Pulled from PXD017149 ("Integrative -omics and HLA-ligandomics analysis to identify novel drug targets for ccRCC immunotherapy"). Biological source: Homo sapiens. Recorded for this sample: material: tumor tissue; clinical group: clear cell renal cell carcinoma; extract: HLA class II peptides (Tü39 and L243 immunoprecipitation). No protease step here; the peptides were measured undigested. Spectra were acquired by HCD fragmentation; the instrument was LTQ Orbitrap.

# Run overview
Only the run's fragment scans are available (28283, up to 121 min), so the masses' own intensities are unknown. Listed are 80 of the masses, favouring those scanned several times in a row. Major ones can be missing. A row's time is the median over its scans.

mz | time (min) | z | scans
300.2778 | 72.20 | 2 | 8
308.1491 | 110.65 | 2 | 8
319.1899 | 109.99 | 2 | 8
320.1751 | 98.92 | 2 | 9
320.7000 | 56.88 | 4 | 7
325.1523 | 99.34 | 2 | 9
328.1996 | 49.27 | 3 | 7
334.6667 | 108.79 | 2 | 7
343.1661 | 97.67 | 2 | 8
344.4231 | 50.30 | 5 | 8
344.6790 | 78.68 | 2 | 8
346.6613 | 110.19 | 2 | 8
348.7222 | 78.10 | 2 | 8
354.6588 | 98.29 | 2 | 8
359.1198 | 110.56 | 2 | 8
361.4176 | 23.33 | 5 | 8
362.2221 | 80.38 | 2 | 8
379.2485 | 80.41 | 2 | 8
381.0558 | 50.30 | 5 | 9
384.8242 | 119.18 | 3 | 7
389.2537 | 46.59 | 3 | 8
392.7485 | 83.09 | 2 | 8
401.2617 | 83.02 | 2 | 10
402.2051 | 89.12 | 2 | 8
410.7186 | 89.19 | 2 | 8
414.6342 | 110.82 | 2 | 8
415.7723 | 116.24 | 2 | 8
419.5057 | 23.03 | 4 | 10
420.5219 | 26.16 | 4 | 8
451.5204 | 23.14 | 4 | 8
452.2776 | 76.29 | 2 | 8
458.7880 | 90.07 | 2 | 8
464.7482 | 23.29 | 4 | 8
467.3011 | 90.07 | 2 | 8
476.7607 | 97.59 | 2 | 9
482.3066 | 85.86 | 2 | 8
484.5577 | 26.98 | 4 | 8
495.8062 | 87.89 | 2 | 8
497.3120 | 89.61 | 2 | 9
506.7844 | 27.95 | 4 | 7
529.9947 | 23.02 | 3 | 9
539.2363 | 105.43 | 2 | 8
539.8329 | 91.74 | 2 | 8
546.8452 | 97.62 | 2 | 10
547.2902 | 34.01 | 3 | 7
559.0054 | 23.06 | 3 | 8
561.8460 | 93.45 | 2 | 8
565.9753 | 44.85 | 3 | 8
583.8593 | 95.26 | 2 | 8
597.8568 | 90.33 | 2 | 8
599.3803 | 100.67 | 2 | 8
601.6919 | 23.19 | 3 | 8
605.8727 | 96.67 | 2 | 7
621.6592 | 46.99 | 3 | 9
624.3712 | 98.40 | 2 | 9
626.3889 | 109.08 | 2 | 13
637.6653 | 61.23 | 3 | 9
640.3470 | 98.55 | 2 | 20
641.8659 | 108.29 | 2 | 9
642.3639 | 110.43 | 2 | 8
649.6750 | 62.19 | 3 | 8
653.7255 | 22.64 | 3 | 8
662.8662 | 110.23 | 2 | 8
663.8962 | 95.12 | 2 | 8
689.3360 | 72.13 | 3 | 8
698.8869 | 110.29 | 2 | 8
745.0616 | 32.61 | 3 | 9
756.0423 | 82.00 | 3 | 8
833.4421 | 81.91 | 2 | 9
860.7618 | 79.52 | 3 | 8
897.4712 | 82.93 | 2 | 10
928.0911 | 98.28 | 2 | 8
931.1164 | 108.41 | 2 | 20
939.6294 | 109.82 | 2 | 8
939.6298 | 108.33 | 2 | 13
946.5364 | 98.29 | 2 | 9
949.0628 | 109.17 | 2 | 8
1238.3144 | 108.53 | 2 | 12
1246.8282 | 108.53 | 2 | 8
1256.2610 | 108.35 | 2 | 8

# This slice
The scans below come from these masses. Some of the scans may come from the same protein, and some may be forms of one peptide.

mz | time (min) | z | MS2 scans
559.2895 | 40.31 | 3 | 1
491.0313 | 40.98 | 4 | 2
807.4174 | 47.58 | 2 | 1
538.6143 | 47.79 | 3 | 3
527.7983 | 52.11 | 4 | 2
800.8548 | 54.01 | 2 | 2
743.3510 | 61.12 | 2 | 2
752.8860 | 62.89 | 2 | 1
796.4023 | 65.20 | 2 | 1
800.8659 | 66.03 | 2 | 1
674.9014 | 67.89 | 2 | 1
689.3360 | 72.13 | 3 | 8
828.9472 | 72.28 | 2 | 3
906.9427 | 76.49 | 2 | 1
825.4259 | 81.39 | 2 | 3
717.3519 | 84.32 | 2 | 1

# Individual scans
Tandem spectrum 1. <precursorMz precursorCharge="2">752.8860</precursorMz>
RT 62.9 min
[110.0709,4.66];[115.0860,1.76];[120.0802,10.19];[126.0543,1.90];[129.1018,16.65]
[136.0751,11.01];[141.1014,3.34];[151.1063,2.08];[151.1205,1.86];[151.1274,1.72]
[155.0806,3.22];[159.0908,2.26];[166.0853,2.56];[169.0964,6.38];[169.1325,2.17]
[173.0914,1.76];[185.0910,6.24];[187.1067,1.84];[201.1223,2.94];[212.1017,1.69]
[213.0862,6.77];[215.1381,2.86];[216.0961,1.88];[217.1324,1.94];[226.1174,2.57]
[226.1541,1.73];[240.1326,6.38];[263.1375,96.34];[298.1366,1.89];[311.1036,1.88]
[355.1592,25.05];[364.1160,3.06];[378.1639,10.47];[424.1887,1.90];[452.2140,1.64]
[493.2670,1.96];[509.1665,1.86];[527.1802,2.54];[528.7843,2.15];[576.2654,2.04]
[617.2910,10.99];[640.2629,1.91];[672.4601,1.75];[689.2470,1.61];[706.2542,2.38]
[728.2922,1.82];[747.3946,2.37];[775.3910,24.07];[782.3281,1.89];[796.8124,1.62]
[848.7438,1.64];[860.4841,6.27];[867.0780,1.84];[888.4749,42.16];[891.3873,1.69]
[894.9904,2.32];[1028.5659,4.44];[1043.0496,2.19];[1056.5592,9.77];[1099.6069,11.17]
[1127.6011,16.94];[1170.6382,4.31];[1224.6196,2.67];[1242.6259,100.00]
Suggested sequence: LSSRTTELPAADPF (confidence 99%)
Peaks accounted for:
[110.0709,4.66] "none";[115.0860,1.76] "none";[120.0802,10.19] "Imm-F";[126.0543,1.90] "none";[129.1018,16.65] "none"
[136.0751,11.01] "none";[141.1014,3.34] "int(PA-28)";[151.1063,2.08] "none";[151.1205,1.86] "none";[151.1274,1.72] "none"
[155.0806,3.22] "none";[159.0908,2.26] "none";[166.0853,2.56] "y1";[169.0964,6.38] "int(PA)";[169.1325,2.17] "none"
[173.0914,1.76] "none";[185.0910,6.24] "int(DP-28)";[187.1067,1.84] "none";[201.1223,2.94] "b2";[212.1017,1.69] "none"
[213.0862,6.77] "int(DP)";[215.1381,2.86] "none";[216.0961,1.88] "none";[217.1324,1.94] "none";[226.1174,2.57] "none"
[226.1541,1.73] "none";[240.1326,6.38] "int(PAA)";[263.1375,96.34] "y2";[298.1366,1.89] "none";[311.1036,1.88] "none"
[355.1592,25.05] "int(PAAD)";[364.1160,3.06] "none";[378.1639,10.47] "y3";[424.1887,1.90] "none";[452.2140,1.64] "int(PAADP)"
[493.2670,1.96] "b9(2+)";[509.1665,1.86] "none";[527.1802,2.54] "none";[528.7843,2.15] "b10(2+)";[576.2654,2.04] "none"
[617.2910,10.99] "y6";[640.2629,1.91] "none";[672.4601,1.75] "none";[689.2470,1.61] "none";[706.2542,2.38] "none"
[728.2922,1.82] "none";[747.3946,2.37] "a7";[775.3910,24.07] "b7";[782.3281,1.89] "none";[796.8124,1.62] "none"
[848.7438,1.64] "none";[860.4841,6.27] "a8";[867.0780,1.84] "none";[888.4749,42.16] "b8";[891.3873,1.69] "none"
[894.9904,2.32] "none";[1028.5659,4.44] "a10";[1043.0496,2.19] "none";[1056.5592,9.77] "b10";[1099.6069,11.17] "a11"
[1127.6011,16.94] "b11";[1170.6382,4.31] "none";[1224.6196,2.67] "b12-18";[1242.6259,100.00] "b12"

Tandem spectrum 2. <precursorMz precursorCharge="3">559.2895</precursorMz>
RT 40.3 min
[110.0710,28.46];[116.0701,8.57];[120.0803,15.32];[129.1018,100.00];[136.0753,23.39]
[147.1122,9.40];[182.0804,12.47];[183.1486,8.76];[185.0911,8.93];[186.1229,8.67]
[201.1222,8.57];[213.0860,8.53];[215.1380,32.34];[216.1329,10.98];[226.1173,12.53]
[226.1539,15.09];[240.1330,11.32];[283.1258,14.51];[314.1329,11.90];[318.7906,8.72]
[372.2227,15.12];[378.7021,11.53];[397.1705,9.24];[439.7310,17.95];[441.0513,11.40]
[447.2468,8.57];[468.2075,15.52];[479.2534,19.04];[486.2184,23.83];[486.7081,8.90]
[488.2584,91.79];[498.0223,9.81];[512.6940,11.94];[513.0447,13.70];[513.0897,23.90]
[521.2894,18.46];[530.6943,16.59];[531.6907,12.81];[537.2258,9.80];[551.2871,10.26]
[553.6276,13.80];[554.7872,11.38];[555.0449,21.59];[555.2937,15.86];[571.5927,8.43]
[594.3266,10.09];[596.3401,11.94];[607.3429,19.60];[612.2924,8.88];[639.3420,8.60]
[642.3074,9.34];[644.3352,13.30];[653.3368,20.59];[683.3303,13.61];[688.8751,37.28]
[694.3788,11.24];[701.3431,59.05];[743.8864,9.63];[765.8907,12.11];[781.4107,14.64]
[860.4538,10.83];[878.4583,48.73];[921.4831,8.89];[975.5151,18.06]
Suggested sequence: SKPDTTAPPSSPKVTY (confidence 99%)
Peaks accounted for:
[110.0710,28.46] "none";[116.0701,8.57] "none";[120.0803,15.32] "none";[129.1018,100.00] "none";[136.0753,23.39] "Imm-Y"
[147.1122,9.40] "none";[182.0804,12.47] "y1";[183.1486,8.76] "none";[185.0911,8.93] "none";[186.1229,8.67] "none"
[201.1222,8.57] "none";[213.0860,8.53] "none";[215.1380,32.34] "none";[216.1329,10.98] "b2";[226.1173,12.53] "none"
[226.1539,15.09] "none";[240.1330,11.32] "none";[283.1258,14.51] "y2";[314.1329,11.90] "int(PDT)";[318.7906,8.72] "none"
[372.2227,15.12] "none";[378.7021,11.53] "none";[397.1705,9.24] "none";[439.7310,17.95] "y8(2+)";[441.0513,11.40] "none"
[447.2468,8.57] "none";[468.2075,15.52] "none";[479.2534,19.04] "y9-18(2+)";[486.2184,23.83] "int(PDTTA)";[486.7081,8.90] "none"
[488.2584,91.79] "y9(2+)";[498.0223,9.81] "none";[512.6940,11.94] "none";[513.0447,13.70] "none";[513.0897,23.90] "none"
[521.2894,18.46] "none";[530.6943,16.59] "none";[531.6907,12.81] "none";[537.2258,9.80] "none";[551.2871,10.26] "none"
[553.6276,13.80] "none";[554.7872,11.38] "none";[555.0449,21.59] "none";[555.2937,15.86] "none";[571.5927,8.43] "none"
[594.3266,10.09] "none";[596.3401,11.94] "int(PSSPKV)";[607.3429,19.60] "y5";[612.2924,8.88] "b6-18";[639.3420,8.60] "none"
[642.3074,9.34] "none";[644.3352,13.30] "none";[653.3368,20.59] "none";[683.3303,13.61] "b7-18";[688.8751,37.28] "none"
[694.3788,11.24] "y6";[701.3431,59.05] "b7";[743.8864,9.63] "none";[765.8907,12.11] "none";[781.4107,14.64] "y7"
[860.4538,10.83] "y8-18";[878.4583,48.73] "y8";[921.4831,8.89] "none";[975.5151,18.06] "y9"

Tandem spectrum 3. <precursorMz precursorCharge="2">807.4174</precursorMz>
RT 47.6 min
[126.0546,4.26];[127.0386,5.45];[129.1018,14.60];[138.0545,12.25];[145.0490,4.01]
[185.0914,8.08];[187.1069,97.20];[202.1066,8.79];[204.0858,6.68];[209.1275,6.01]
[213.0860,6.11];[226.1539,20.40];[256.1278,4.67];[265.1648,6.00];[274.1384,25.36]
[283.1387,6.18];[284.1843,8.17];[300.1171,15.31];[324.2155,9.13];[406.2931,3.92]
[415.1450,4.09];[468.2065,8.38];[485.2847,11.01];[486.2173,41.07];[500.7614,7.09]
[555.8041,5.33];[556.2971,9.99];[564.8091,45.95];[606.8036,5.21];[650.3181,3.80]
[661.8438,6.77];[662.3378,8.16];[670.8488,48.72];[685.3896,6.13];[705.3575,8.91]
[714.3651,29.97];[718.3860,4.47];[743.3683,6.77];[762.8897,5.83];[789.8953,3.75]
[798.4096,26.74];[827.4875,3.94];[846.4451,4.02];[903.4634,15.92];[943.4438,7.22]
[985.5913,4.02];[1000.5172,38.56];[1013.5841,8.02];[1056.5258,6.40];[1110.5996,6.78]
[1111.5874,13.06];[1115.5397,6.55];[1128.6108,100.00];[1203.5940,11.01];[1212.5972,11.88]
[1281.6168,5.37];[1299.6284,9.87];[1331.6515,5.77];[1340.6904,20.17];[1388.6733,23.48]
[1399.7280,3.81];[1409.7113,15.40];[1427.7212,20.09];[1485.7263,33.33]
Suggested sequence: KPGQFIRSVDPDSPA (confidence 99%)
Peaks accounted for:
[126.0546,4.26] "none";[127.0386,5.45] "none";[129.1018,14.60] "none";[138.0545,12.25] "none";[145.0490,4.01] "none"
[185.0914,8.08] "int(SP)";[187.1069,97.20] "y2";[202.1066,8.79] "none";[204.0858,6.68] "none";[209.1275,6.01] "b2-17"
[213.0860,6.11] "int(DP)";[226.1539,20.40] "b2";[256.1278,4.67] "y3-18";[265.1648,6.00] "b3-18";[274.1384,25.36] "y3"
[283.1387,6.18] "int(PGQ)";[284.1843,8.17] "none";[300.1171,15.31] "int(PDS)";[324.2155,9.13] "none";[406.2931,3.92] "none"
[415.1450,4.09] "int(DPDS)";[468.2065,8.38] "y5-18";[485.2847,11.01] "none";[486.2173,41.07] "y5";[500.7614,7.09] "none"
[555.8041,5.33] "b10-18(2+)";[556.2971,9.99] "b10-17(2+)";[564.8091,45.95] "b10(2+)";[606.8036,5.21] "none";[650.3181,3.80] "none"
[661.8438,6.77] "b12-18(2+)";[662.3378,8.16] "b12-17(2+)";[670.8488,48.72] "b12(2+)";[685.3896,6.13] "none";[705.3575,8.91] "b13-18(2+)"
[714.3651,29.97] "b13(2+)";[718.3860,4.47] "none";[743.3683,6.77] "y14(2+)";[762.8897,5.83] "b14(2+)";[789.8953,3.75] "none"
[798.4096,26.74] "precursor-18(2+)";[827.4875,3.94] "b7";[846.4451,4.02] "none";[903.4634,15.92] "none";[943.4438,7.22] "y9"
[985.5913,4.02] "a9";[1000.5172,38.56] "none";[1013.5841,8.02] "b9";[1056.5258,6.40] "y10";[1110.5996,6.78] "b10-18"
[1111.5874,13.06] "b10-17";[1115.5397,6.55] "none";[1128.6108,100.00] "b10";[1203.5940,11.01] "y11";[1212.5972,11.88] "none"
[1281.6168,5.37] "none";[1299.6284,9.87] "none";[1331.6515,5.77] "y12";[1340.6904,20.17] "b12";[1388.6733,23.48] "y13"
[1399.7280,3.81] "a13";[1409.7113,15.40] "b13-18";[1427.7212,20.09] "b13";[1485.7263,33.33] "y14"

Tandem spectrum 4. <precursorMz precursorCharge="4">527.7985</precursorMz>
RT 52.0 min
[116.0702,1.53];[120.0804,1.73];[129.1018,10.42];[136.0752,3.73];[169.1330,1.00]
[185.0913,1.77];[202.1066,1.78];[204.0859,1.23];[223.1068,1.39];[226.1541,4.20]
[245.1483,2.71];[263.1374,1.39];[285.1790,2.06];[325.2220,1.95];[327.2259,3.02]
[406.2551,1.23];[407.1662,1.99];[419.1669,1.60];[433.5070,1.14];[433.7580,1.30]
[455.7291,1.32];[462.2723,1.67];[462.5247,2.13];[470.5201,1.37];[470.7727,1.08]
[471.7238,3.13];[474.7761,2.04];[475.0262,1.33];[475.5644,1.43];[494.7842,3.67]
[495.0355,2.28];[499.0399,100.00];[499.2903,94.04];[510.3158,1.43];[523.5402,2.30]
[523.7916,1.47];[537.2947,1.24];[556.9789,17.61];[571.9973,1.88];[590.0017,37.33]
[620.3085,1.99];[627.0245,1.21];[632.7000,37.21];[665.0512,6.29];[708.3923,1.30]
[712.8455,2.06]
Suggested sequence: DPKVPRAGTLPLRSSRNPF (confidence 90%)
Peaks accounted for:
[116.0702,1.53] "none";[120.0804,1.73] "Imm-F";[129.1018,10.42] "none";[136.0752,3.73] "none";[169.1330,1.00] "none"
[185.0913,1.77] "a2";[202.1066,1.78] "none";[204.0859,1.23] "none";[223.1068,1.39] "none";[226.1541,4.20] "none"
[245.1483,2.71] "none";[263.1374,1.39] "y2";[285.1790,2.06] "none";[325.2220,1.95] "int(PKV)";[327.2259,3.02] "none"
[406.2551,1.23] "none";[407.1662,1.99] "none";[419.1669,1.60] "none";[433.5070,1.14] "none";[433.7580,1.30] "none"
[455.7291,1.32] "none";[462.2723,1.67] "none";[462.5247,2.13] "none";[470.5201,1.37] "none";[470.7727,1.08] "none"
[471.7238,3.13] "none";[474.7761,2.04] "y17(4+)";[475.0262,1.33] "y17(4+) 13C";[475.5644,1.43] "none";[494.7842,3.67] "none"
[495.0355,2.28] "none";[499.0399,100.00] "y18(4+)";[499.2903,94.04] "y18(4+) 13C";[510.3158,1.43] "none";[523.5402,2.30] "precursor-17(4+)"
[523.7916,1.47] "precursor-17(4+) 13C";[537.2947,1.24] "b5";[556.9789,17.61] "y15(3+)";[571.9973,1.88] "none";[590.0017,37.33] "y16(3+)"
[620.3085,1.99] "y5";[627.0245,1.21] "none";[632.7000,37.21] "y17(3+)";[665.0512,6.29] "y18(3+)";[708.3923,1.30] "y13(2+)"
[712.8455,2.06] "none"

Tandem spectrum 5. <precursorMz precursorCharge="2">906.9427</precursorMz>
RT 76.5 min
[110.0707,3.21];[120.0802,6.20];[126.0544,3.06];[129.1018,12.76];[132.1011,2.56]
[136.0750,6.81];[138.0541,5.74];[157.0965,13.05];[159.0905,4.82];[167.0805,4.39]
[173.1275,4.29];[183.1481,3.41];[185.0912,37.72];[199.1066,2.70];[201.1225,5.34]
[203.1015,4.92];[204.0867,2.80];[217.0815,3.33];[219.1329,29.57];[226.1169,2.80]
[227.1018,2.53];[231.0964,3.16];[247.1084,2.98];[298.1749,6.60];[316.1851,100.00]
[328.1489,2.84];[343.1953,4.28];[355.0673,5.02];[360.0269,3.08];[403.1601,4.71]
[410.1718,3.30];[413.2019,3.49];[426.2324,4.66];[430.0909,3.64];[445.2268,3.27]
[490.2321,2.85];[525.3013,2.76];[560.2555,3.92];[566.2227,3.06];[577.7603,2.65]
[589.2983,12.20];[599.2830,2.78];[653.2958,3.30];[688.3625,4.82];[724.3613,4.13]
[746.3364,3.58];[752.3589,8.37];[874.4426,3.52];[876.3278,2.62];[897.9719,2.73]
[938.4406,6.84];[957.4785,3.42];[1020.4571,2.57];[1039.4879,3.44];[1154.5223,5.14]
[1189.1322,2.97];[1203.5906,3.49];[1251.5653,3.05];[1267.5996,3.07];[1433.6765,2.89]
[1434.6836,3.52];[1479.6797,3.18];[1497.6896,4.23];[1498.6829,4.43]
Suggested sequence: VDKM[Oxidation]VYWTDITEPSI (confidence 99%)
Peaks accounted for:
[110.0707,3.21] "none";[120.0802,6.20] "none";[126.0544,3.06] "none";[129.1018,12.76] "none";[132.1011,2.56] "y1"
[136.0750,6.81] "Imm-Y";[138.0541,5.74] "none";[157.0965,13.05] "int(PS-28)";[159.0905,4.82] "Imm-W";[167.0805,4.39] "int(PS-18)"
[173.1275,4.29] "none";[183.1481,3.41] "none";[185.0912,37.72] "int(PS)";[199.1066,2.70] "int(EP-28)";[201.1225,5.34] "y2-18"
[203.1015,4.92] "int(TE-28)";[204.0867,2.80] "none";[217.0815,3.33] "int(TD)";[219.1329,29.57] "y2";[226.1169,2.80] "none"
[227.1018,2.53] "int(EP)";[231.0964,3.16] "int(TE)";[247.1084,2.98] "int(M[Oxidation]V)";[298.1749,6.60] "y3-18";[316.1851,100.00] "y3"
[328.1489,2.84] "int(TEP)";[343.1953,4.28] "b3";[355.0673,5.02] "none";[360.0269,3.08] "none";[403.1601,4.71] "int(WTD)"
[410.1718,3.30] "int(M[Oxidation]VY)";[413.2019,3.49] "none";[426.2324,4.66] "b4-64";[430.0909,3.64] "none";[445.2268,3.27] "y4"
[490.2321,2.85] "b4";[525.3013,2.76] "b5-64";[560.2555,3.92] "none";[566.2227,3.06] "int(YWTD)";[577.7603,2.65] "b9(2+)"
[589.2983,12.20] "b5";[599.2830,2.78] "none";[653.2958,3.30] "none";[688.3625,4.82] "b6-64";[724.3613,4.13] "a6"
[746.3364,3.58] "none";[752.3589,8.37] "b6";[874.4426,3.52] "b7-64";[876.3278,2.62] "none";[897.9719,2.73] "none"
[938.4406,6.84] "b7";[957.4785,3.42] "none";[1020.4571,2.57] "none";[1039.4879,3.44] "b8";[1154.5223,5.14] "b9"
[1189.1322,2.97] "none";[1203.5906,3.49] "b10-64";[1251.5653,3.05] "none";[1267.5996,3.07] "b10";[1433.6765,2.89] "none"
[1434.6836,3.52] "none";[1479.6797,3.18] "b12-18";[1497.6896,4.23] "b12";[1498.6829,4.43] "b12 13C"

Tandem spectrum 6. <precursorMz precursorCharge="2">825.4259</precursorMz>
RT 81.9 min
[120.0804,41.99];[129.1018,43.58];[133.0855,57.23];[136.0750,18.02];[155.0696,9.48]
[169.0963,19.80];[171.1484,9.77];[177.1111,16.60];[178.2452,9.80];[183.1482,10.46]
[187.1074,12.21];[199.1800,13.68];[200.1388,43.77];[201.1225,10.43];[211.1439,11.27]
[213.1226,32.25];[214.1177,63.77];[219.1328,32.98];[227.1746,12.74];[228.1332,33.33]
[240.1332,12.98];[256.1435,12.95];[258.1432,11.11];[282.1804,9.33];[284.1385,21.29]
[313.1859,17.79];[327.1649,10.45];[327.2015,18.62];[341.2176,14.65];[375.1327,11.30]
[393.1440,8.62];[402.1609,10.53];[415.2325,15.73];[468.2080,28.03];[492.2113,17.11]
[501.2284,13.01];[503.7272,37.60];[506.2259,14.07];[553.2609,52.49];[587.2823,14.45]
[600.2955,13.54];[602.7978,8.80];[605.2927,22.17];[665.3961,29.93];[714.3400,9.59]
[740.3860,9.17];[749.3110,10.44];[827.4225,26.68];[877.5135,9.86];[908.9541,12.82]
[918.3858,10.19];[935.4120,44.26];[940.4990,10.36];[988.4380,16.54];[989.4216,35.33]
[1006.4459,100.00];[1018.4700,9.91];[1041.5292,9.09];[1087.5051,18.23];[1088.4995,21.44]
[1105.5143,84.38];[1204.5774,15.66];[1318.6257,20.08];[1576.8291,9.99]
Suggested sequence: VSASM[Oxidation]ISNEAVVNILS (confidence 99%)
Peaks accounted for:
[120.0804,41.99] "none";[129.1018,43.58] "none";[133.0855,57.23] "none";[136.0750,18.02] "none";[155.0696,9.48] "none"
[169.0963,19.80] "b2-18";[171.1484,9.77] "none";[177.1111,16.60] "none";[178.2452,9.80] "none";[183.1482,10.46] "none"
[187.1074,12.21] "b2";[199.1800,13.68] "none";[200.1388,43.77] "none";[201.1225,10.43] "y2-18";[211.1439,11.27] "none"
[213.1226,32.25] "none";[214.1177,63.77] "none";[219.1328,32.98] "y2";[227.1746,12.74] "none";[228.1332,33.33] "none"
[240.1332,12.98] "b3-18";[256.1435,12.95] "none";[258.1432,11.11] "b3";[282.1804,9.33] "none";[284.1385,21.29] "none"
[313.1859,17.79] "int(VVN)";[327.1649,10.45] "b4-18";[327.2015,18.62] "int(VNI)";[341.2176,14.65] "int(NIL)";[375.1327,11.30] "none"
[393.1440,8.62] "int(SASM[Oxidation])";[402.1609,10.53] "int(SNEA)";[415.2325,15.73] "none";[468.2080,28.03] "none";[492.2113,17.11] "b5"
[501.2284,13.01] "none";[503.7272,37.60] "none";[506.2259,14.07] "none";[553.2609,52.49] "none";[587.2823,14.45] "b6-18"
[600.2955,13.54] "none";[602.7978,8.80] "none";[605.2927,22.17] "b6";[665.3961,29.93] "none";[714.3400,9.59] "none"
[740.3860,9.17] "none";[749.3110,10.44] "none";[827.4225,26.68] "none";[877.5135,9.86] "none";[908.9541,12.82] "none"
[918.3858,10.19] "b9-17";[935.4120,44.26] "b9";[940.4990,10.36] "y9-18";[988.4380,16.54] "b10-18";[989.4216,35.33] "b10-17"
[1006.4459,100.00] "b10";[1018.4700,9.91] "none";[1041.5292,9.09] "none";[1087.5051,18.23] "b11-18";[1088.4995,21.44] "b11-18 13C"
[1105.5143,84.38] "b11";[1204.5774,15.66] "b12";[1318.6257,20.08] "b13";[1576.8291,9.99] "none"

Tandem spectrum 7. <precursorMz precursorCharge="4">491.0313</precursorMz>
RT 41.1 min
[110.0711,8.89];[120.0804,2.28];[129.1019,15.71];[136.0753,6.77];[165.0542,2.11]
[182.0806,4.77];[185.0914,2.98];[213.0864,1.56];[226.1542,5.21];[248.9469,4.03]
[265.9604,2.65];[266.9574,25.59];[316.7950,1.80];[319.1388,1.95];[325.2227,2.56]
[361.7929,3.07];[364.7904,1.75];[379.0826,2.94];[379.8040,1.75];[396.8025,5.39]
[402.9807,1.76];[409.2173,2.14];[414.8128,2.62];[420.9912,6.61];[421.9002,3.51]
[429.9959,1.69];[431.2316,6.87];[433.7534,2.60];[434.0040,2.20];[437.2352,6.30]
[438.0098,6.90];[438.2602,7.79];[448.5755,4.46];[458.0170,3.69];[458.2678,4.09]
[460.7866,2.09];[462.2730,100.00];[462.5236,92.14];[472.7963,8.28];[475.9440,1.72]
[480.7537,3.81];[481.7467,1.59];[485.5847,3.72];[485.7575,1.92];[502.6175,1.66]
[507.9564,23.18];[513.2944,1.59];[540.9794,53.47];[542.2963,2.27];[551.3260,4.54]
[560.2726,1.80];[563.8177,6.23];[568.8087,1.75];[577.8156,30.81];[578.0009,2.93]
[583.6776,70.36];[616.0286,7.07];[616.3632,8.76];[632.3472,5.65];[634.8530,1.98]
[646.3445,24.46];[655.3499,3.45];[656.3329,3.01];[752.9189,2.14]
Against scan 4, this peptide measures about 147.07 Da lighter. Moved by the same mass, divided by the ion's charge: scan 4's y13(2+) to 634.8530 (y12(2+) here), y15(3+) to 507.9564 (y14(3+) here), y16(3+) to 540.9794 (y15(3+) here), y17(3+) to 583.6776 (y16(3+) here), y17(4+) to 438.0098 (y16(4+) here).
Suggested sequence: DPKVPRAGTLPLRSSRNP (confidence 90%)
Peaks accounted for:
[110.0711,8.89] "none";[120.0804,2.28] "none";[129.1019,15.71] "none";[136.0753,6.77] "none";[165.0542,2.11] "none"
[182.0806,4.77] "none";[185.0914,2.98] "a2";[213.0864,1.56] "b2";[226.1542,5.21] "none";[248.9469,4.03] "none"
[265.9604,2.65] "none";[266.9574,25.59] "none";[316.7950,1.80] "none";[319.1388,1.95] "none";[325.2227,2.56] "int(PKV)"
[361.7929,3.07] "none";[364.7904,1.75] "none";[379.0826,2.94] "none";[379.8040,1.75] "none";[396.8025,5.39] "none"
[402.9807,1.76] "none";[409.2173,2.14] "none";[414.8128,2.62] "none";[420.9912,6.61] "none";[421.9002,3.51] "none"
[429.9959,1.69] "none";[431.2316,6.87] "none";[433.7534,2.60] "none";[434.0040,2.20] "none";[437.2352,6.30] "none"
[438.0098,6.90] "y16(4+)";[438.2602,7.79] "y16(4+) 13C";[448.5755,4.46] "none";[458.0170,3.69] "none";[458.2678,4.09] "none"
[460.7866,2.09] "none";[462.2730,100.00] "y17(4+)";[462.5236,92.14] "y17(4+) 13C";[472.7963,8.28] "none";[475.9440,1.72] "none"
[480.7537,3.81] "none";[481.7467,1.59] "none";[485.5847,3.72] "none";[485.7575,1.92] "none";[502.6175,1.66] "none"
[507.9564,23.18] "y14(3+)";[513.2944,1.59] "none";[540.9794,53.47] "y15(3+)";[542.2963,2.27] "none";[551.3260,4.54] "none"
[560.2726,1.80] "y5";[563.8177,6.23] "none";[568.8087,1.75] "none";[577.8156,30.81] "none";[578.0009,2.93] "b16(3+)"
[583.6776,70.36] "y16(3+)";[616.0286,7.07] "none";[616.3632,8.76] "none";[632.3472,5.65] "none";[634.8530,1.98] "y12(2+)"
[646.3445,24.46] "none";[655.3499,3.45] "none";[656.3329,3.01] "none";[752.9189,2.14] "y14-17(2+)"

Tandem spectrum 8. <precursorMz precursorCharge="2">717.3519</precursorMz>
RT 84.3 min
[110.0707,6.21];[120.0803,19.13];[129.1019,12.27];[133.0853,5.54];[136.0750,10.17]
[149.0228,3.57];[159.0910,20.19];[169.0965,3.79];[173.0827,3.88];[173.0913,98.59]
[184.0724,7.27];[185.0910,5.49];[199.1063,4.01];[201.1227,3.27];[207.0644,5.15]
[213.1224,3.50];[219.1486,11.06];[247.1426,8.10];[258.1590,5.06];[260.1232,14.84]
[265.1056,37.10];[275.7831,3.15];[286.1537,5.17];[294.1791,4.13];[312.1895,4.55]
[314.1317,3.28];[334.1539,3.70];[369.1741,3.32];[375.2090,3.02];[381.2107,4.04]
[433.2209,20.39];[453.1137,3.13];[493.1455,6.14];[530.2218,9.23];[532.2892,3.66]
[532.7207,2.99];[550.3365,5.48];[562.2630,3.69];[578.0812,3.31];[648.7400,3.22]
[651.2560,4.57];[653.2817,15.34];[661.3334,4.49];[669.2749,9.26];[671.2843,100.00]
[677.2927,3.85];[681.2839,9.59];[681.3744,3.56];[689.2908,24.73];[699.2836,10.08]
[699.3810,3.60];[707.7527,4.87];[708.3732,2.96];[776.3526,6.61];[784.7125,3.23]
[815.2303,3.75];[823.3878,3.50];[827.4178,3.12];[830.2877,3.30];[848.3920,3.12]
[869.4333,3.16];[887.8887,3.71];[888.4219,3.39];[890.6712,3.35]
Suggested sequence: VFWVEDPTLSSPG (confidence 99%)
Peaks accounted for:
[110.0707,6.21] "none";[120.0803,19.13] "Imm-F";[129.1019,12.27] "none";[133.0853,5.54] "none";[136.0750,10.17] "none"
[149.0228,3.57] "none";[159.0910,20.19] "Imm-W";[169.0965,3.79] "none";[173.0827,3.88] "none";[173.0913,98.59] "y2"
[184.0724,7.27] "none";[185.0910,5.49] "none";[199.1063,4.01] "none";[201.1227,3.27] "none";[207.0644,5.15] "none"
[213.1224,3.50] "none";[219.1486,11.06] "a2";[247.1426,8.10] "b2";[258.1590,5.06] "none";[260.1232,14.84] "y3"
[265.1056,37.10] "none";[275.7831,3.15] "none";[286.1537,5.17] "none";[294.1791,4.13] "int(PTL-18)";[312.1895,4.55] "int(PTL)"
[314.1317,3.28] "int(DPT)";[334.1539,3.70] "none";[369.1741,3.32] "none";[375.2090,3.02] "none";[381.2107,4.04] "none"
[433.2209,20.39] "b3";[453.1137,3.13] "none";[493.1455,6.14] "none";[530.2218,9.23] "int(WVED)";[532.2892,3.66] "b4"
[532.7207,2.99] "none";[550.3365,5.48] "none";[562.2630,3.69] "int(FWVE)";[578.0812,3.31] "none";[648.7400,3.22] "none"
[651.2560,4.57] "none";[653.2817,15.34] "none";[661.3334,4.49] "b5";[669.2749,9.26] "none";[671.2843,100.00] "none"
[677.2927,3.85] "none";[681.2839,9.59] "none";[681.3744,3.56] "none";[689.2908,24.73] "none";[699.2836,10.08] "none"
[699.3810,3.60] "none";[707.7527,4.87] "none";[708.3732,2.96] "none";[776.3526,6.61] "b6";[784.7125,3.23] "none"
[815.2303,3.75] "none";[823.3878,3.50] "none";[827.4178,3.12] "none";[830.2877,3.30] "none";[848.3920,3.12] "none"
[869.4333,3.16] "none";[887.8887,3.71] "none";[888.4219,3.39] "none";[890.6712,3.35] "none"

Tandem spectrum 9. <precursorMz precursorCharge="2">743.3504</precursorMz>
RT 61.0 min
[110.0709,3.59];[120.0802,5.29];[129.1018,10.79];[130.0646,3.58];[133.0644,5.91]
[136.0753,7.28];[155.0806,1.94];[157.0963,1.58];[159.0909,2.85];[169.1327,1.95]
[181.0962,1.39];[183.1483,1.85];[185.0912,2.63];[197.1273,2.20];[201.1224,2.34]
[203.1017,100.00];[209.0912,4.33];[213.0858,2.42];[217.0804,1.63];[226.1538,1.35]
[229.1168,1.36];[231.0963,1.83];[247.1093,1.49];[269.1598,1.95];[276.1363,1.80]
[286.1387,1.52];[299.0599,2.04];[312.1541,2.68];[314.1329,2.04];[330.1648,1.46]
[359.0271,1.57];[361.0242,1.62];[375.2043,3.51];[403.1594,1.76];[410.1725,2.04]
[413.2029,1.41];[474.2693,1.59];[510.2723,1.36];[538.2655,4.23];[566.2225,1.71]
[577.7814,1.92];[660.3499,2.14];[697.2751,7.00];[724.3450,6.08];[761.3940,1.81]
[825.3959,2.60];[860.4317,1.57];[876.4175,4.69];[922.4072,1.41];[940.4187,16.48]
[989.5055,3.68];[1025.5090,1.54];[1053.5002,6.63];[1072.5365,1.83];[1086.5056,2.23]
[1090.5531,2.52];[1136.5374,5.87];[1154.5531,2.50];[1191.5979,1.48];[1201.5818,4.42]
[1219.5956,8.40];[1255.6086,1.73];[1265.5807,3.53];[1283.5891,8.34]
Suggested sequence: KM[Oxidation]VYWTDITEPS (confidence 99%)
Peaks accounted for:
[110.0709,3.59] "none";[120.0802,5.29] "none";[129.1018,10.79] "none";[130.0646,3.58] "none";[133.0644,5.91] "none"
[136.0753,7.28] "Imm-Y";[155.0806,1.94] "none";[157.0963,1.58] "none";[159.0909,2.85] "Imm-W";[169.1327,1.95] "none"
[181.0962,1.39] "none";[183.1483,1.85] "none";[185.0912,2.63] "y2-18";[197.1273,2.20] "none";[201.1224,2.34] "int(DI-28)"
[203.1017,100.00] "y2";[209.0912,4.33] "none";[213.0858,2.42] "int(TE-18)";[217.0804,1.63] "int(TD)";[226.1538,1.35] "none"
[229.1168,1.36] "int(DI)";[231.0963,1.83] "int(TE)";[247.1093,1.49] "int(M[Oxidation]V)";[269.1598,1.95] "none";[276.1363,1.80] "b2"
[286.1387,1.52] "none";[299.0599,2.04] "none";[312.1541,2.68] "int(TDI-18)";[314.1329,2.04] "y3-18";[330.1648,1.46] "int(TDI)"
[359.0271,1.57] "none";[361.0242,1.62] "none";[375.2043,3.51] "b3";[403.1594,1.76] "int(WTD)";[410.1725,2.04] "int(M[Oxidation]VY)"
[413.2029,1.41] "b6(2+)";[474.2693,1.59] "b4-64";[510.2723,1.36] "a4";[538.2655,4.23] "b4";[566.2225,1.71] "int(YWTD)"
[577.7814,1.92] "b9(2+)";[660.3499,2.14] "b5-64";[697.2751,7.00] "none";[724.3450,6.08] "b5";[761.3940,1.81] "b6-64"
[825.3959,2.60] "b6";[860.4317,1.57] "none";[876.4175,4.69] "b7-64";[922.4072,1.41] "b7-18";[940.4187,16.48] "b7"
[989.5055,3.68] "b8-64";[1025.5090,1.54] "a8";[1053.5002,6.63] "b8";[1072.5365,1.83] "none";[1086.5056,2.23] "none"
[1090.5531,2.52] "b9-64";[1136.5374,5.87] "b9-18";[1154.5531,2.50] "b9";[1191.5979,1.48] "none";[1201.5818,4.42] "none"
[1219.5956,8.40] "b10-64";[1255.6086,1.73] "none";[1265.5807,3.53] "b10-18";[1283.5891,8.34] "b10"

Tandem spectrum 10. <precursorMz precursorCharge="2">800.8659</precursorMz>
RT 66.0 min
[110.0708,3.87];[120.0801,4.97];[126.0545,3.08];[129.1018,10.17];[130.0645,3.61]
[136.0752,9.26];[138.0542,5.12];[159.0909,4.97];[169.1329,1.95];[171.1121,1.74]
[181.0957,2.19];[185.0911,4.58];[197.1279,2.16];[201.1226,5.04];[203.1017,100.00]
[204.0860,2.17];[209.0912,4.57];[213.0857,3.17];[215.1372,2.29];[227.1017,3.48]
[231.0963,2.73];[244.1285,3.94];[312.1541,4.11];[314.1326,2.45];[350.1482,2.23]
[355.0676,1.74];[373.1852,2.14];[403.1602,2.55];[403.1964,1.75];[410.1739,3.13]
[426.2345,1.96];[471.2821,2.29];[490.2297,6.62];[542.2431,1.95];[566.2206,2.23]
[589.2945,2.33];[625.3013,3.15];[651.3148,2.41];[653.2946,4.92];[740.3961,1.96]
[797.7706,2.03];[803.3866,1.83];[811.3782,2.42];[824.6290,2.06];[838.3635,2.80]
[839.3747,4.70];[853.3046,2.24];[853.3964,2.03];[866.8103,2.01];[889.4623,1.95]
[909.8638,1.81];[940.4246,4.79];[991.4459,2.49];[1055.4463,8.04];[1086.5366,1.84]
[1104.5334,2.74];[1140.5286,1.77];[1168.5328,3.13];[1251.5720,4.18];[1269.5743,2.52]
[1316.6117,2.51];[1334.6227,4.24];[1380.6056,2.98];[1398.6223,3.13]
Relative to scan 9, this peptide measures about 115.03 Da heavier. Recurring here: scan 9's y2. Moved by the same mass: that scan's b3 to 490.2297 (b4 here), b4 to 653.2946 (b5 here), b5 to 839.3747 (b6 here), b6 to 940.4246 (b7 here), b7 to 1055.4463 (b8 here).
Suggested sequence: DKM[Oxidation]VYWTDITEPS (confidence 99%)
Peaks accounted for:
[110.0708,3.87] "none";[120.0801,4.97] "none";[126.0545,3.08] "none";[129.1018,10.17] "none";[130.0645,3.61] "none"
[136.0752,9.26] "Imm-Y";[138.0542,5.12] "none";[159.0909,4.97] "Imm-W";[169.1329,1.95] "none";[171.1121,1.74] "none"
[181.0957,2.19] "none";[185.0911,4.58] "y2-18";[197.1279,2.16] "int(IT-18)";[201.1226,5.04] "none";[203.1017,100.00] "y2"
[204.0860,2.17] "none";[209.0912,4.57] "none";[213.0857,3.17] "int(TE-18)";[215.1372,2.29] "int(IT)";[227.1017,3.48] "b2-17"
[231.0963,2.73] "int(TE)";[244.1285,3.94] "b2";[312.1541,4.11] "none";[314.1326,2.45] "y3-18";[350.1482,2.23] "int(YW)"
[355.0676,1.74] "none";[373.1852,2.14] "none";[403.1602,2.55] "int(WTD)";[403.1964,1.75] "none";[410.1739,3.13] "int(M[Oxidation]VY)"
[426.2345,1.96] "b4-64";[471.2821,2.29] "none";[490.2297,6.62] "b4";[542.2431,1.95] "none";[566.2206,2.23] "int(YWTD)"
[589.2945,2.33] "b5-64";[625.3013,3.15] "a5";[651.3148,2.41] "none";[653.2946,4.92] "b5";[740.3961,1.96] "none"
[797.7706,2.03] "none";[803.3866,1.83] "none";[811.3782,2.42] "a6";[824.6290,2.06] "none";[838.3635,2.80] "none"
[839.3747,4.70] "b6";[853.3046,2.24] "none";[853.3964,2.03] "none";[866.8103,2.01] "none";[889.4623,1.95] "none"
[909.8638,1.81] "none";[940.4246,4.79] "b7";[991.4459,2.49] "b8-64";[1055.4463,8.04] "b8";[1086.5366,1.84] "none"
[1104.5334,2.74] "b9-64";[1140.5286,1.77] "a9";[1168.5328,3.13] "b9";[1251.5720,4.18] "b10-18";[1269.5743,2.52] "b10"
[1316.6117,2.51] "none";[1334.6227,4.24] "b11-64";[1380.6056,2.98] "b11-18";[1398.6223,3.13] "b11"

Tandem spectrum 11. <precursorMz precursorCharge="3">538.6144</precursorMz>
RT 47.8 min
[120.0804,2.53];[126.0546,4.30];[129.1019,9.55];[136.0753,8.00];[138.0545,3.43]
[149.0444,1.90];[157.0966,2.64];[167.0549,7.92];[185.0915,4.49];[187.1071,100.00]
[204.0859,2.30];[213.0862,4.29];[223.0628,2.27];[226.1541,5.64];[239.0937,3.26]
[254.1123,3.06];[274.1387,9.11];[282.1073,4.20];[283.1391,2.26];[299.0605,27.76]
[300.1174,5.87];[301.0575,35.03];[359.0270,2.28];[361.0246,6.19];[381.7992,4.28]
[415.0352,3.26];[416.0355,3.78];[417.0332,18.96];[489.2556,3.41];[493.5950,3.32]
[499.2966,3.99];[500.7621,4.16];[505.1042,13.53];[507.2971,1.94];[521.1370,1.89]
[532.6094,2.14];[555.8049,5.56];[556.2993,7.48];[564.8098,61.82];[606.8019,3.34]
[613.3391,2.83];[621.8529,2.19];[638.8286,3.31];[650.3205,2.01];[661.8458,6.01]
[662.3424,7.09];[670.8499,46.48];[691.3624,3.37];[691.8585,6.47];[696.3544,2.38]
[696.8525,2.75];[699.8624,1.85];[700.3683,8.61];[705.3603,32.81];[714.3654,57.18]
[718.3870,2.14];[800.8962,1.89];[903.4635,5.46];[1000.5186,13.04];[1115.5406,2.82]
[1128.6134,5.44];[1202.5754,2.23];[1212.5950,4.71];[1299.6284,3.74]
The same neutral mass as scan 3, in a different charge state and at about the same time. Shared peaks include that scan's b2, b10, b10(2+), b12(2+), b13(2+), y2 and y3.
Suggested sequence: KPGQFIRSVDPDSPA (confidence 90%)
Peaks accounted for:
[120.0804,2.53] "Imm-F";[126.0546,4.30] "none";[129.1019,9.55] "none";[136.0753,8.00] "none";[138.0545,3.43] "none"
[149.0444,1.90] "none";[157.0966,2.64] "int(SP-28)";[167.0549,7.92] "none";[185.0915,4.49] "int(SP)";[187.1071,100.00] "y2"
[204.0859,2.30] "none";[213.0862,4.29] "int(DP)";[223.0628,2.27] "none";[226.1541,5.64] "b2";[239.0937,3.26] "none"
[254.1123,3.06] "none";[274.1387,9.11] "y3";[282.1073,4.20] "int(PDS-18)";[283.1391,2.26] "int(PGQ)";[299.0605,27.76] "none"
[300.1174,5.87] "int(PDS)";[301.0575,35.03] "none";[359.0270,2.28] "none";[361.0246,6.19] "none";[381.7992,4.28] "none"
[415.0352,3.26] "none";[416.0355,3.78] "none";[417.0332,18.96] "none";[489.2556,3.41] "none";[493.5950,3.32] "none"
[499.2966,3.99] "none";[500.7621,4.16] "none";[505.1042,13.53] "none";[507.2971,1.94] "b9(2+)";[521.1370,1.89] "none"
[532.6094,2.14] "precursor-18(3+)";[555.8049,5.56] "b10-18(2+)";[556.2993,7.48] "b10-17(2+)";[564.8098,61.82] "b10(2+)";[606.8019,3.34] "none"
[613.3391,2.83] "b11(2+)";[621.8529,2.19] "none";[638.8286,3.31] "none";[650.3205,2.01] "none";[661.8458,6.01] "b12-18(2+)"
[662.3424,7.09] "b12-17(2+)";[670.8499,46.48] "b12(2+)";[691.3624,3.37] "none";[691.8585,6.47] "none";[696.3544,2.38] "none"
[696.8525,2.75] "none";[699.8624,1.85] "none";[700.3683,8.61] "none";[705.3603,32.81] "b13-18(2+)";[714.3654,57.18] "b13(2+)"
[718.3870,2.14] "none";[800.8962,1.89] "none";[903.4635,5.46] "none";[1000.5186,13.04] "none";[1115.5406,2.82] "none"
[1128.6134,5.44] "b10";[1202.5754,2.23] "none";[1212.5950,4.71] "none";[1299.6284,3.74] "none"

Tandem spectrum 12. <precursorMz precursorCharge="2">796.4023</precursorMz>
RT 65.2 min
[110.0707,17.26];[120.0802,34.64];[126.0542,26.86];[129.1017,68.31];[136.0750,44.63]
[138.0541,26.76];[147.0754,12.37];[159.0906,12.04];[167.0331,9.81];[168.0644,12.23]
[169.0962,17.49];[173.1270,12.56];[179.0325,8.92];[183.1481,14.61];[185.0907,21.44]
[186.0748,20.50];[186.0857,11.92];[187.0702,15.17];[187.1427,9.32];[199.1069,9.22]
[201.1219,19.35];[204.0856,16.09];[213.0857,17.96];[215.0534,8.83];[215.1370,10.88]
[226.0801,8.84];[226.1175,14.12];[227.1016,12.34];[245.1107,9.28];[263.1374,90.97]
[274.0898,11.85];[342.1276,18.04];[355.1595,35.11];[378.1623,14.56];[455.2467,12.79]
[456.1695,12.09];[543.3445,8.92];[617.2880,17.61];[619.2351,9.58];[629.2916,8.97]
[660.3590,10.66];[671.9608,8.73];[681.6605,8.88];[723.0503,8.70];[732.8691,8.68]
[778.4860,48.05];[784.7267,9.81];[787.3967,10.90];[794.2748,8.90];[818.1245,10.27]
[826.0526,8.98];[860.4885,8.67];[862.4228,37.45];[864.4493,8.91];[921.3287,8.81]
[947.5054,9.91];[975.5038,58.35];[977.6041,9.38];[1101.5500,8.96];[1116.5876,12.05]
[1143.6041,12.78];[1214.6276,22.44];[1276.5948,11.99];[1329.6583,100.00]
Compared with scan 1, this peptide measures about 87.03 Da heavier. Shared peaks include that scan's y2, y3 and y6. Shifted by that mass: that scan's b7 to 862.4228 (b8 here), b8 to 975.5038 (b9 here), b11 to 1214.6276 (b12 here), b12 to 1329.6583 (b13 here).
Suggested sequence: SLSSRTTELPAADPF (confidence 90%)
Peaks accounted for:
[110.0707,17.26] "none";[120.0802,34.64] "Imm-F";[126.0542,26.86] "none";[129.1017,68.31] "none";[136.0750,44.63] "none"
[138.0541,26.76] "none";[147.0754,12.37] "none";[159.0906,12.04] "none";[167.0331,9.81] "none";[168.0644,12.23] "none"
[169.0962,17.49] "none";[173.1270,12.56] "a2";[179.0325,8.92] "none";[183.1481,14.61] "none";[185.0907,21.44] "none"
[186.0748,20.50] "none";[186.0857,11.92] "none";[187.0702,15.17] "none";[187.1427,9.32] "none";[199.1069,9.22] "none"
[201.1219,19.35] "b2";[204.0856,16.09] "none";[213.0857,17.96] "none";[215.0534,8.83] "none";[215.1370,10.88] "none"
[226.0801,8.84] "none";[226.1175,14.12] "none";[227.1016,12.34] "none";[245.1107,9.28] "none";[263.1374,90.97] "y2"
[274.0898,11.85] "none";[342.1276,18.04] "none";[355.1595,35.11] "int(PAAD)";[378.1623,14.56] "y3";[455.2467,12.79] "none"
[456.1695,12.09] "none";[543.3445,8.92] "none";[617.2880,17.61] "y6";[619.2351,9.58] "none";[629.2916,8.97] "none"
[660.3590,10.66] "none";[671.9608,8.73] "none";[681.6605,8.88] "none";[723.0503,8.70] "none";[732.8691,8.68] "none"
[778.4860,48.05] "none";[784.7267,9.81] "none";[787.3967,10.90] "precursor-18(2+)";[794.2748,8.90] "none";[818.1245,10.27] "none"
[826.0526,8.98] "none";[860.4885,8.67] "none";[862.4228,37.45] "b8";[864.4493,8.91] "none";[921.3287,8.81] "none"
[947.5054,9.91] "a9";[975.5038,58.35] "b9";[977.6041,9.38] "none";[1101.5500,8.96] "none";[1116.5876,12.05] "none"
[1143.6041,12.78] "none";[1214.6276,22.44] "b12";[1276.5948,11.99] "none";[1329.6583,100.00] "b13"

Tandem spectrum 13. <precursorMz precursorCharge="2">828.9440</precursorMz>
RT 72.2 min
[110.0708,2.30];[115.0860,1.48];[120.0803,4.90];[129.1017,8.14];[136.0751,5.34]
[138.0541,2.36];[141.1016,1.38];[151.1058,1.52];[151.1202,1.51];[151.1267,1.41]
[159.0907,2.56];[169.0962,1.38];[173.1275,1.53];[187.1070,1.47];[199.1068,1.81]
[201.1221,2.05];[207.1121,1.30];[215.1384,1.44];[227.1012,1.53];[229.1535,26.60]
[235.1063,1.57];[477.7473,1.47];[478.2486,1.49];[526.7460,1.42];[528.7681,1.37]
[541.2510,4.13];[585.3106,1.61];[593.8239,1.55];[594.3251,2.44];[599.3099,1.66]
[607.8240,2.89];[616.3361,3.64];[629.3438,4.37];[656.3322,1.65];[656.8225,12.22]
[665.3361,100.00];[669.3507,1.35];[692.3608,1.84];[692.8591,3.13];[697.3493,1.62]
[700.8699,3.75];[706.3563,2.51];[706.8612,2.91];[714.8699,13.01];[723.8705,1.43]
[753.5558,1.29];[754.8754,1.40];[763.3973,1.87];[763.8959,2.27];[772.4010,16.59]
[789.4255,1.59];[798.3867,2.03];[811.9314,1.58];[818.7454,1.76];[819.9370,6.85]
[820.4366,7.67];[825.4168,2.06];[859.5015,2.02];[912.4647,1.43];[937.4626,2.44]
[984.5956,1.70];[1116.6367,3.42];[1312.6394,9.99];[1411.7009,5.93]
Suggested sequence: [Gln->pyro-Glu]-QSWRKERFLDVPL (confidence 99%)
Peaks accounted for:
[110.0708,2.30] "none";[115.0860,1.48] "none";[120.0803,4.90] "Imm-F";[129.1017,8.14] "none";[136.0751,5.34] "none"
[138.0541,2.36] "none";[141.1016,1.38] "none";[151.1058,1.52] "none";[151.1202,1.51] "none";[151.1267,1.41] "none"
[159.0907,2.56] "Imm-W";[169.0962,1.38] "none";[173.1275,1.53] "none";[187.1070,1.47] "none";[199.1068,1.81] "none"
[201.1221,2.05] "none";[207.1121,1.30] "none";[215.1384,1.44] "none";[227.1012,1.53] "none";[229.1535,26.60] "y2"
[235.1063,1.57] "none";[477.7473,1.47] "b7(2+)";[478.2486,1.49] "b7(2+) 13C";[526.7460,1.42] "none";[528.7681,1.37] "none"
[541.2510,4.13] "b4";[585.3106,1.61] "none";[593.8239,1.55] "none";[594.3251,2.44] "none";[599.3099,1.66] "b9-17(2+)"
[607.8240,2.89] "b9(2+)";[616.3361,3.64] "none";[629.3438,4.37] "none";[656.3322,1.65] "b10-18(2+)";[656.8225,12.22] "b10-17(2+)"
[665.3361,100.00] "b10(2+)";[669.3507,1.35] "b5";[692.3608,1.84] "none";[692.8591,3.13] "none";[697.3493,1.62] "none"
[700.8699,3.75] "none";[706.3563,2.51] "b11-17(2+)";[706.8612,2.91] "b11-17(2+) 13C";[714.8699,13.01] "b11(2+)";[723.8705,1.43] "none"
[753.5558,1.29] "none";[754.8754,1.40] "none";[763.3973,1.87] "b12(2+)";[763.8959,2.27] "b12(2+) 13C";[772.4010,16.59] "none"
[789.4255,1.59] "none";[798.3867,2.03] "b6";[811.9314,1.58] "none";[818.7454,1.76] "none";[819.9370,6.85] "precursor-18(2+)"
[820.4366,7.67] "precursor-17(2+)";[825.4168,2.06] "none";[859.5015,2.02] "y7";[912.4647,1.43] "none";[937.4626,2.44] "b7-17"
[984.5956,1.70] "none";[1116.6367,3.42] "y9";[1312.6394,9.99] "b10-17";[1411.7009,5.93] "b11-17"

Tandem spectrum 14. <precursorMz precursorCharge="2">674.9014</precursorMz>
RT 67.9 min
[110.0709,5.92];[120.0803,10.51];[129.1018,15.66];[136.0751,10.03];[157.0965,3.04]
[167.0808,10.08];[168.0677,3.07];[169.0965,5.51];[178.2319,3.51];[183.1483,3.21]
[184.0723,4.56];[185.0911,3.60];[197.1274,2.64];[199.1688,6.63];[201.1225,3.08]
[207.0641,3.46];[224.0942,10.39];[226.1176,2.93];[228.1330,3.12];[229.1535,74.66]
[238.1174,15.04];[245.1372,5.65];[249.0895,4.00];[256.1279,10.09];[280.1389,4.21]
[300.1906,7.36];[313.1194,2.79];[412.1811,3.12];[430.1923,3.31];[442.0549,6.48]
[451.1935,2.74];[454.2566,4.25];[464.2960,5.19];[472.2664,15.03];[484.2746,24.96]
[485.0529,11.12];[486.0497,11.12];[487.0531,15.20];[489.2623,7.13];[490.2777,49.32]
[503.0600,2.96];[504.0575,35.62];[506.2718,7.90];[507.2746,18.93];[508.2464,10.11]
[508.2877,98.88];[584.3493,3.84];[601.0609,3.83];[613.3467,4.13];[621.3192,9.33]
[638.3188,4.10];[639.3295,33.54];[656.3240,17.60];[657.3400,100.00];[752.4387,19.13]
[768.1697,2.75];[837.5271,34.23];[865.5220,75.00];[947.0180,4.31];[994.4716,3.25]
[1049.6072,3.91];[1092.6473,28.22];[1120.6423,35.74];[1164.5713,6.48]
Suggested sequence: GLRAVSPAIPSAPL (confidence 90%)
Peaks accounted for:
[110.0709,5.92] "none";[120.0803,10.51] "none";[129.1018,15.66] "none";[136.0751,10.03] "none";[157.0965,3.04] "none"
[167.0808,10.08] "none";[168.0677,3.07] "none";[169.0965,5.51] "none";[178.2319,3.51] "none";[183.1483,3.21] "none"
[184.0723,4.56] "none";[185.0911,3.60] "none";[197.1274,2.64] "none";[199.1688,6.63] "none";[201.1225,3.08] "none"
[207.0641,3.46] "none";[224.0942,10.39] "none";[226.1176,2.93] "none";[228.1330,3.12] "none";[229.1535,74.66] "y2"
[238.1174,15.04] "int(SPA-18)";[245.1372,5.65] "none";[249.0895,4.00] "none";[256.1279,10.09] "int(SPA)";[280.1389,4.21] "none"
[300.1906,7.36] "y3";[313.1194,2.79] "none";[412.1811,3.12] "none";[430.1923,3.31] "none";[442.0549,6.48] "none"
[451.1935,2.74] "none";[454.2566,4.25] "none";[464.2960,5.19] "none";[472.2664,15.03] "none";[484.2746,24.96] "y5"
[485.0529,11.12] "none";[486.0497,11.12] "none";[487.0531,15.20] "none";[489.2623,7.13] "none";[490.2777,49.32] "none"
[503.0600,2.96] "none";[504.0575,35.62] "none";[506.2718,7.90] "none";[507.2746,18.93] "none";[508.2464,10.11] "none"
[508.2877,98.88] "none";[584.3493,3.84] "b6";[601.0609,3.83] "none";[613.3467,4.13] "none";[621.3192,9.33] "none"
[638.3188,4.10] "none";[639.3295,33.54] "none";[656.3240,17.60] "none";[657.3400,100.00] "none";[752.4387,19.13] "b8"
[768.1697,2.75] "none";[837.5271,34.23] "a9";[865.5220,75.00] "b9";[947.0180,4.31] "none";[994.4716,3.25] "none"
[1049.6072,3.91] "b11";[1092.6473,28.22] "a12";[1120.6423,35.74] "b12";[1164.5713,6.48] "none"

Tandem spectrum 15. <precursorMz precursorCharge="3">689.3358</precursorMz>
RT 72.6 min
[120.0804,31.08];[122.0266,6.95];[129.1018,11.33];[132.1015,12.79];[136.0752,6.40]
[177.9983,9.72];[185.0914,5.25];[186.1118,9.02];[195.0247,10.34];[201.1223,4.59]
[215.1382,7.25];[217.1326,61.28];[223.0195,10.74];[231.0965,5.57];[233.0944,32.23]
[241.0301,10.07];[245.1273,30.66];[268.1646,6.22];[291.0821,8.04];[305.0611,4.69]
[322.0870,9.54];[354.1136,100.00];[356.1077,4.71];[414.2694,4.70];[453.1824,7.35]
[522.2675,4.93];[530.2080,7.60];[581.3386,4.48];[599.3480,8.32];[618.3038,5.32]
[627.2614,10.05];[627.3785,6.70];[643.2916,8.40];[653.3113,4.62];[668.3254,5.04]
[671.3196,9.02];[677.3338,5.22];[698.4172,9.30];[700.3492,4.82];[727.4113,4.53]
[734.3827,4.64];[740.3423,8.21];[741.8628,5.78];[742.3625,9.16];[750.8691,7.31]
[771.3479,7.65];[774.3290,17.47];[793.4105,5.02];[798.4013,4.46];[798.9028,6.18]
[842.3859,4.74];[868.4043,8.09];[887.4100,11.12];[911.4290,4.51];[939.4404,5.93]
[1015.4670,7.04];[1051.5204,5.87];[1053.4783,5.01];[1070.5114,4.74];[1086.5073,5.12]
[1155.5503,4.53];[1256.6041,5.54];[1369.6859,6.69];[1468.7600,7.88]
Suggested sequence: MISMHPIIRKDASTSM[Oxidation]TM (confidence 50%); or MISM[Oxidation]HPIIRKDASTSMTM (confidence 5%)
Too few site-determining ions to place the modification firmly.
Fragments explained for the first candidate:
[120.0804,31.08] "none";[122.0266,6.95] "none";[129.1018,11.33] "none";[132.1015,12.79] "none";[136.0752,6.40] "none"
[177.9983,9.72] "none";[185.0914,5.25] "none";[186.1118,9.02] "none";[195.0247,10.34] "none";[201.1223,4.59] "none"
[215.1382,7.25] "none";[217.1326,61.28] "a2";[223.0195,10.74] "none";[231.0965,5.57] "none";[233.0944,32.23] "y2-18"
[241.0301,10.07] "none";[245.1273,30.66] "b2";[268.1646,6.22] "none";[291.0821,8.04] "none";[305.0611,4.69] "none"
[322.0870,9.54] "none";[354.1136,100.00] "none";[356.1077,4.71] "none";[414.2694,4.70] "none";[453.1824,7.35] "none"
[522.2675,4.93] "none";[530.2080,7.60] "none";[581.3386,4.48] "none";[599.3480,8.32] "none";[618.3038,5.32] "none"
[627.2614,10.05] "none";[627.3785,6.70] "none";[643.2916,8.40] "none";[653.3113,4.62] "none";[668.3254,5.04] "none"
[671.3196,9.02] "none";[677.3338,5.22] "none";[698.4172,9.30] "none";[700.3492,4.82] "none";[727.4113,4.53] "none"
[734.3827,4.64] "none";[740.3423,8.21] "none";[741.8628,5.78] "none";[742.3625,9.16] "none";[750.8691,7.31] "none"
[771.3479,7.65] "none";[774.3290,17.47] "none";[793.4105,5.02] "y14-18(2+)";[798.4013,4.46] "none";[798.9028,6.18] "none"
[842.3859,4.74] "none";[868.4043,8.09] "none";[887.4100,11.12] "none";[911.4290,4.51] "y16(2+)";[939.4404,5.93] "none"
[1015.4670,7.04] "none";[1051.5204,5.87] "none";[1053.4783,5.01] "none";[1070.5114,4.74] "none";[1086.5073,5.12] "none"
[1155.5503,4.53] "none";[1256.6041,5.54] "y11";[1369.6859,6.69] "y12";[1468.7600,7.88] "none"

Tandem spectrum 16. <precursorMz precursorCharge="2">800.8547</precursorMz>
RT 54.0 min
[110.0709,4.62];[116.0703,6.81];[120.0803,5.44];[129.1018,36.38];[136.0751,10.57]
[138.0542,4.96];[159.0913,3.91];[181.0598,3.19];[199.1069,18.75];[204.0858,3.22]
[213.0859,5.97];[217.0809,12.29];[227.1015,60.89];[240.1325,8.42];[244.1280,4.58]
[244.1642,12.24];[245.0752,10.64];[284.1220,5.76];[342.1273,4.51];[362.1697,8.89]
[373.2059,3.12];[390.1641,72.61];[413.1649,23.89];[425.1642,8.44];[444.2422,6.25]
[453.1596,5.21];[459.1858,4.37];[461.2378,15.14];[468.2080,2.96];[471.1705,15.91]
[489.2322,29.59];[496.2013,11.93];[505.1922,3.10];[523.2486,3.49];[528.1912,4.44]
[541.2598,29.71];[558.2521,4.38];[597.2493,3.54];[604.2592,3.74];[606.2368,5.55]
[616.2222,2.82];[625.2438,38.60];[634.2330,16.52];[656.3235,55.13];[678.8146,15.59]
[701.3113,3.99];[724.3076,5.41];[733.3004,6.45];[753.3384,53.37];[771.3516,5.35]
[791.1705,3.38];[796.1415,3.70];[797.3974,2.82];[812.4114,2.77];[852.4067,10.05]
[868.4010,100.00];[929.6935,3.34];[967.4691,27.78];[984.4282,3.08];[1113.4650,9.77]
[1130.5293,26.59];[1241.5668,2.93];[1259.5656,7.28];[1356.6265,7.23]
Suggested sequence: DEPEYVPDPDAEKP (confidence 99%)
Peaks accounted for:
[110.0709,4.62] "none";[116.0703,6.81] "y1";[120.0803,5.44] "none";[129.1018,36.38] "none";[136.0751,10.57] "Imm-Y"
[138.0542,4.96] "none";[159.0913,3.91] "none";[181.0598,3.19] "none";[199.1069,18.75] "int(EP-28)";[204.0858,3.22] "none"
[213.0859,5.97] "int(PD)";[217.0809,12.29] "a2";[227.1015,60.89] "int(EP)";[240.1325,8.42] "none";[244.1280,4.58] "none"
[244.1642,12.24] "y2";[245.0752,10.64] "b2";[284.1220,5.76] "int(PDA)";[342.1273,4.51] "b3";[362.1697,8.89] "none"
[373.2059,3.12] "y3";[390.1641,72.61] "int(PEY)";[413.1649,23.89] "int(PDAE)";[425.1642,8.44] "int(PDPD)";[444.2422,6.25] "y4"
[453.1596,5.21] "b4-18";[459.1858,4.37] "none";[461.2378,15.14] "none";[468.2080,2.96] "none";[471.1705,15.91] "b4"
[489.2322,29.59] "int(PEYV)";[496.2013,11.93] "int(PDPDA)";[505.1922,3.10] "none";[523.2486,3.49] "none";[528.1912,4.44] "none"
[541.2598,29.71] "y5-18";[558.2521,4.38] "none";[597.2493,3.54] "none";[604.2592,3.74] "none";[606.2368,5.55] "a5"
[616.2222,2.82] "b5-18";[625.2438,38.60] "int(PDPDAE)";[634.2330,16.52] "b5";[656.3235,55.13] "y6";[678.8146,15.59] "y12(2+)"
[701.3113,3.99] "int(PEYVPD)";[724.3076,5.41] "none";[733.3004,6.45] "b6";[753.3384,53.37] "y7-18";[771.3516,5.35] "y7"
[791.1705,3.38] "none";[796.1415,3.70] "none";[797.3974,2.82] "none";[812.4114,2.77] "none";[852.4067,10.05] "none"
[868.4010,100.00] "y8";[929.6935,3.34] "none";[967.4691,27.78] "y9";[984.4282,3.08] "none";[1113.4650,9.77] "none"
[1130.5293,26.59] "y10";[1241.5668,2.93] "y11-18";[1259.5656,7.28] "y11";[1356.6265,7.23] "y12"

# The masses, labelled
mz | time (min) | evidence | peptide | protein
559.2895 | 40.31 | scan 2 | SKPDTTAPPSSPKVTY | CANX
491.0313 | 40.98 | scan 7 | DPKVPRAGTLPLRSSRNP | EXOC3L2
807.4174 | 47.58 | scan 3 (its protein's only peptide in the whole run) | KPGQFIRSVDPDSPA | NHERF1 (rests on one peptide)
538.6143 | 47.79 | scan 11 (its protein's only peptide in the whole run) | KPGQFIRSVDPDSPA | NHERF1 (rests on one peptide)
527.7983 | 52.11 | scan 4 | DPKVPRAGTLPLRSSRNPF | EXOC3L2
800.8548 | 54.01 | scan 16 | DEPEYVPDPDAEKP | CANX
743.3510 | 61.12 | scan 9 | KM[Oxidation]VYWTDITEPS | NID1
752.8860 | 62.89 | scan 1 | LSSRTTELPAADPF | Uncharacterized protein FLJ45252 (Q6ZSR9)
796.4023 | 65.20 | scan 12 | SLSSRTTELPAADPF | Uncharacterized protein FLJ45252 (Q6ZSR9)
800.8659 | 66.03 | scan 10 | DKM[Oxidation]VYWTDITEPS | NID1
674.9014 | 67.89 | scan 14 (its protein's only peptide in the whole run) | GLRAVSPAIPSAPL | MGRN1 (rests on one peptide)
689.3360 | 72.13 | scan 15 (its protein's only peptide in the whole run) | MISMHPIIRKDASTSM[Oxidation]TM (uncertain) | ZNF705D, if the peptide is right (rests on one peptide)
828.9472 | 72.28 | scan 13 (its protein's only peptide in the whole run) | [Gln->pyro-Glu]-QSWRKERFLDVPL | FOLR2 (rests on one peptide)
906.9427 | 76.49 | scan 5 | VDKM[Oxidation]VYWTDITEPSI | NID1
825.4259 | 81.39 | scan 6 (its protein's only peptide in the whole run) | VSASM[Oxidation]ISNEAVVNILS | ENG (rests on one peptide)
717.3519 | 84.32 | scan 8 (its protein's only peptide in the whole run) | VFWVEDPTLSSPG | ADGRG1 (rests on one peptide)

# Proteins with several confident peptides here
- Scans 1 and 12: 2 peptides of Uncharacterized protein FLJ45252 (Q6ZSR9). These scans cover residues 328-342 of its 355 residues.
- Scans 2 and 16: 2 peptides of Calnexin (CANX, P27824). These scans cover residues 45-60 and 326-339 of its 592 residues.
- Scans 4 and 7: 2 peptides of Exocyst complex component 3-like protein 2 (EXOC3L2, Q2M3D2). These scans cover residues 11-29 of its 802 residues.
- Scans 5, 9 and 10: 3 peptides of Nidogen-1 (NID1, P14543). These scans cover residues 988-1002 of its 1247 residues.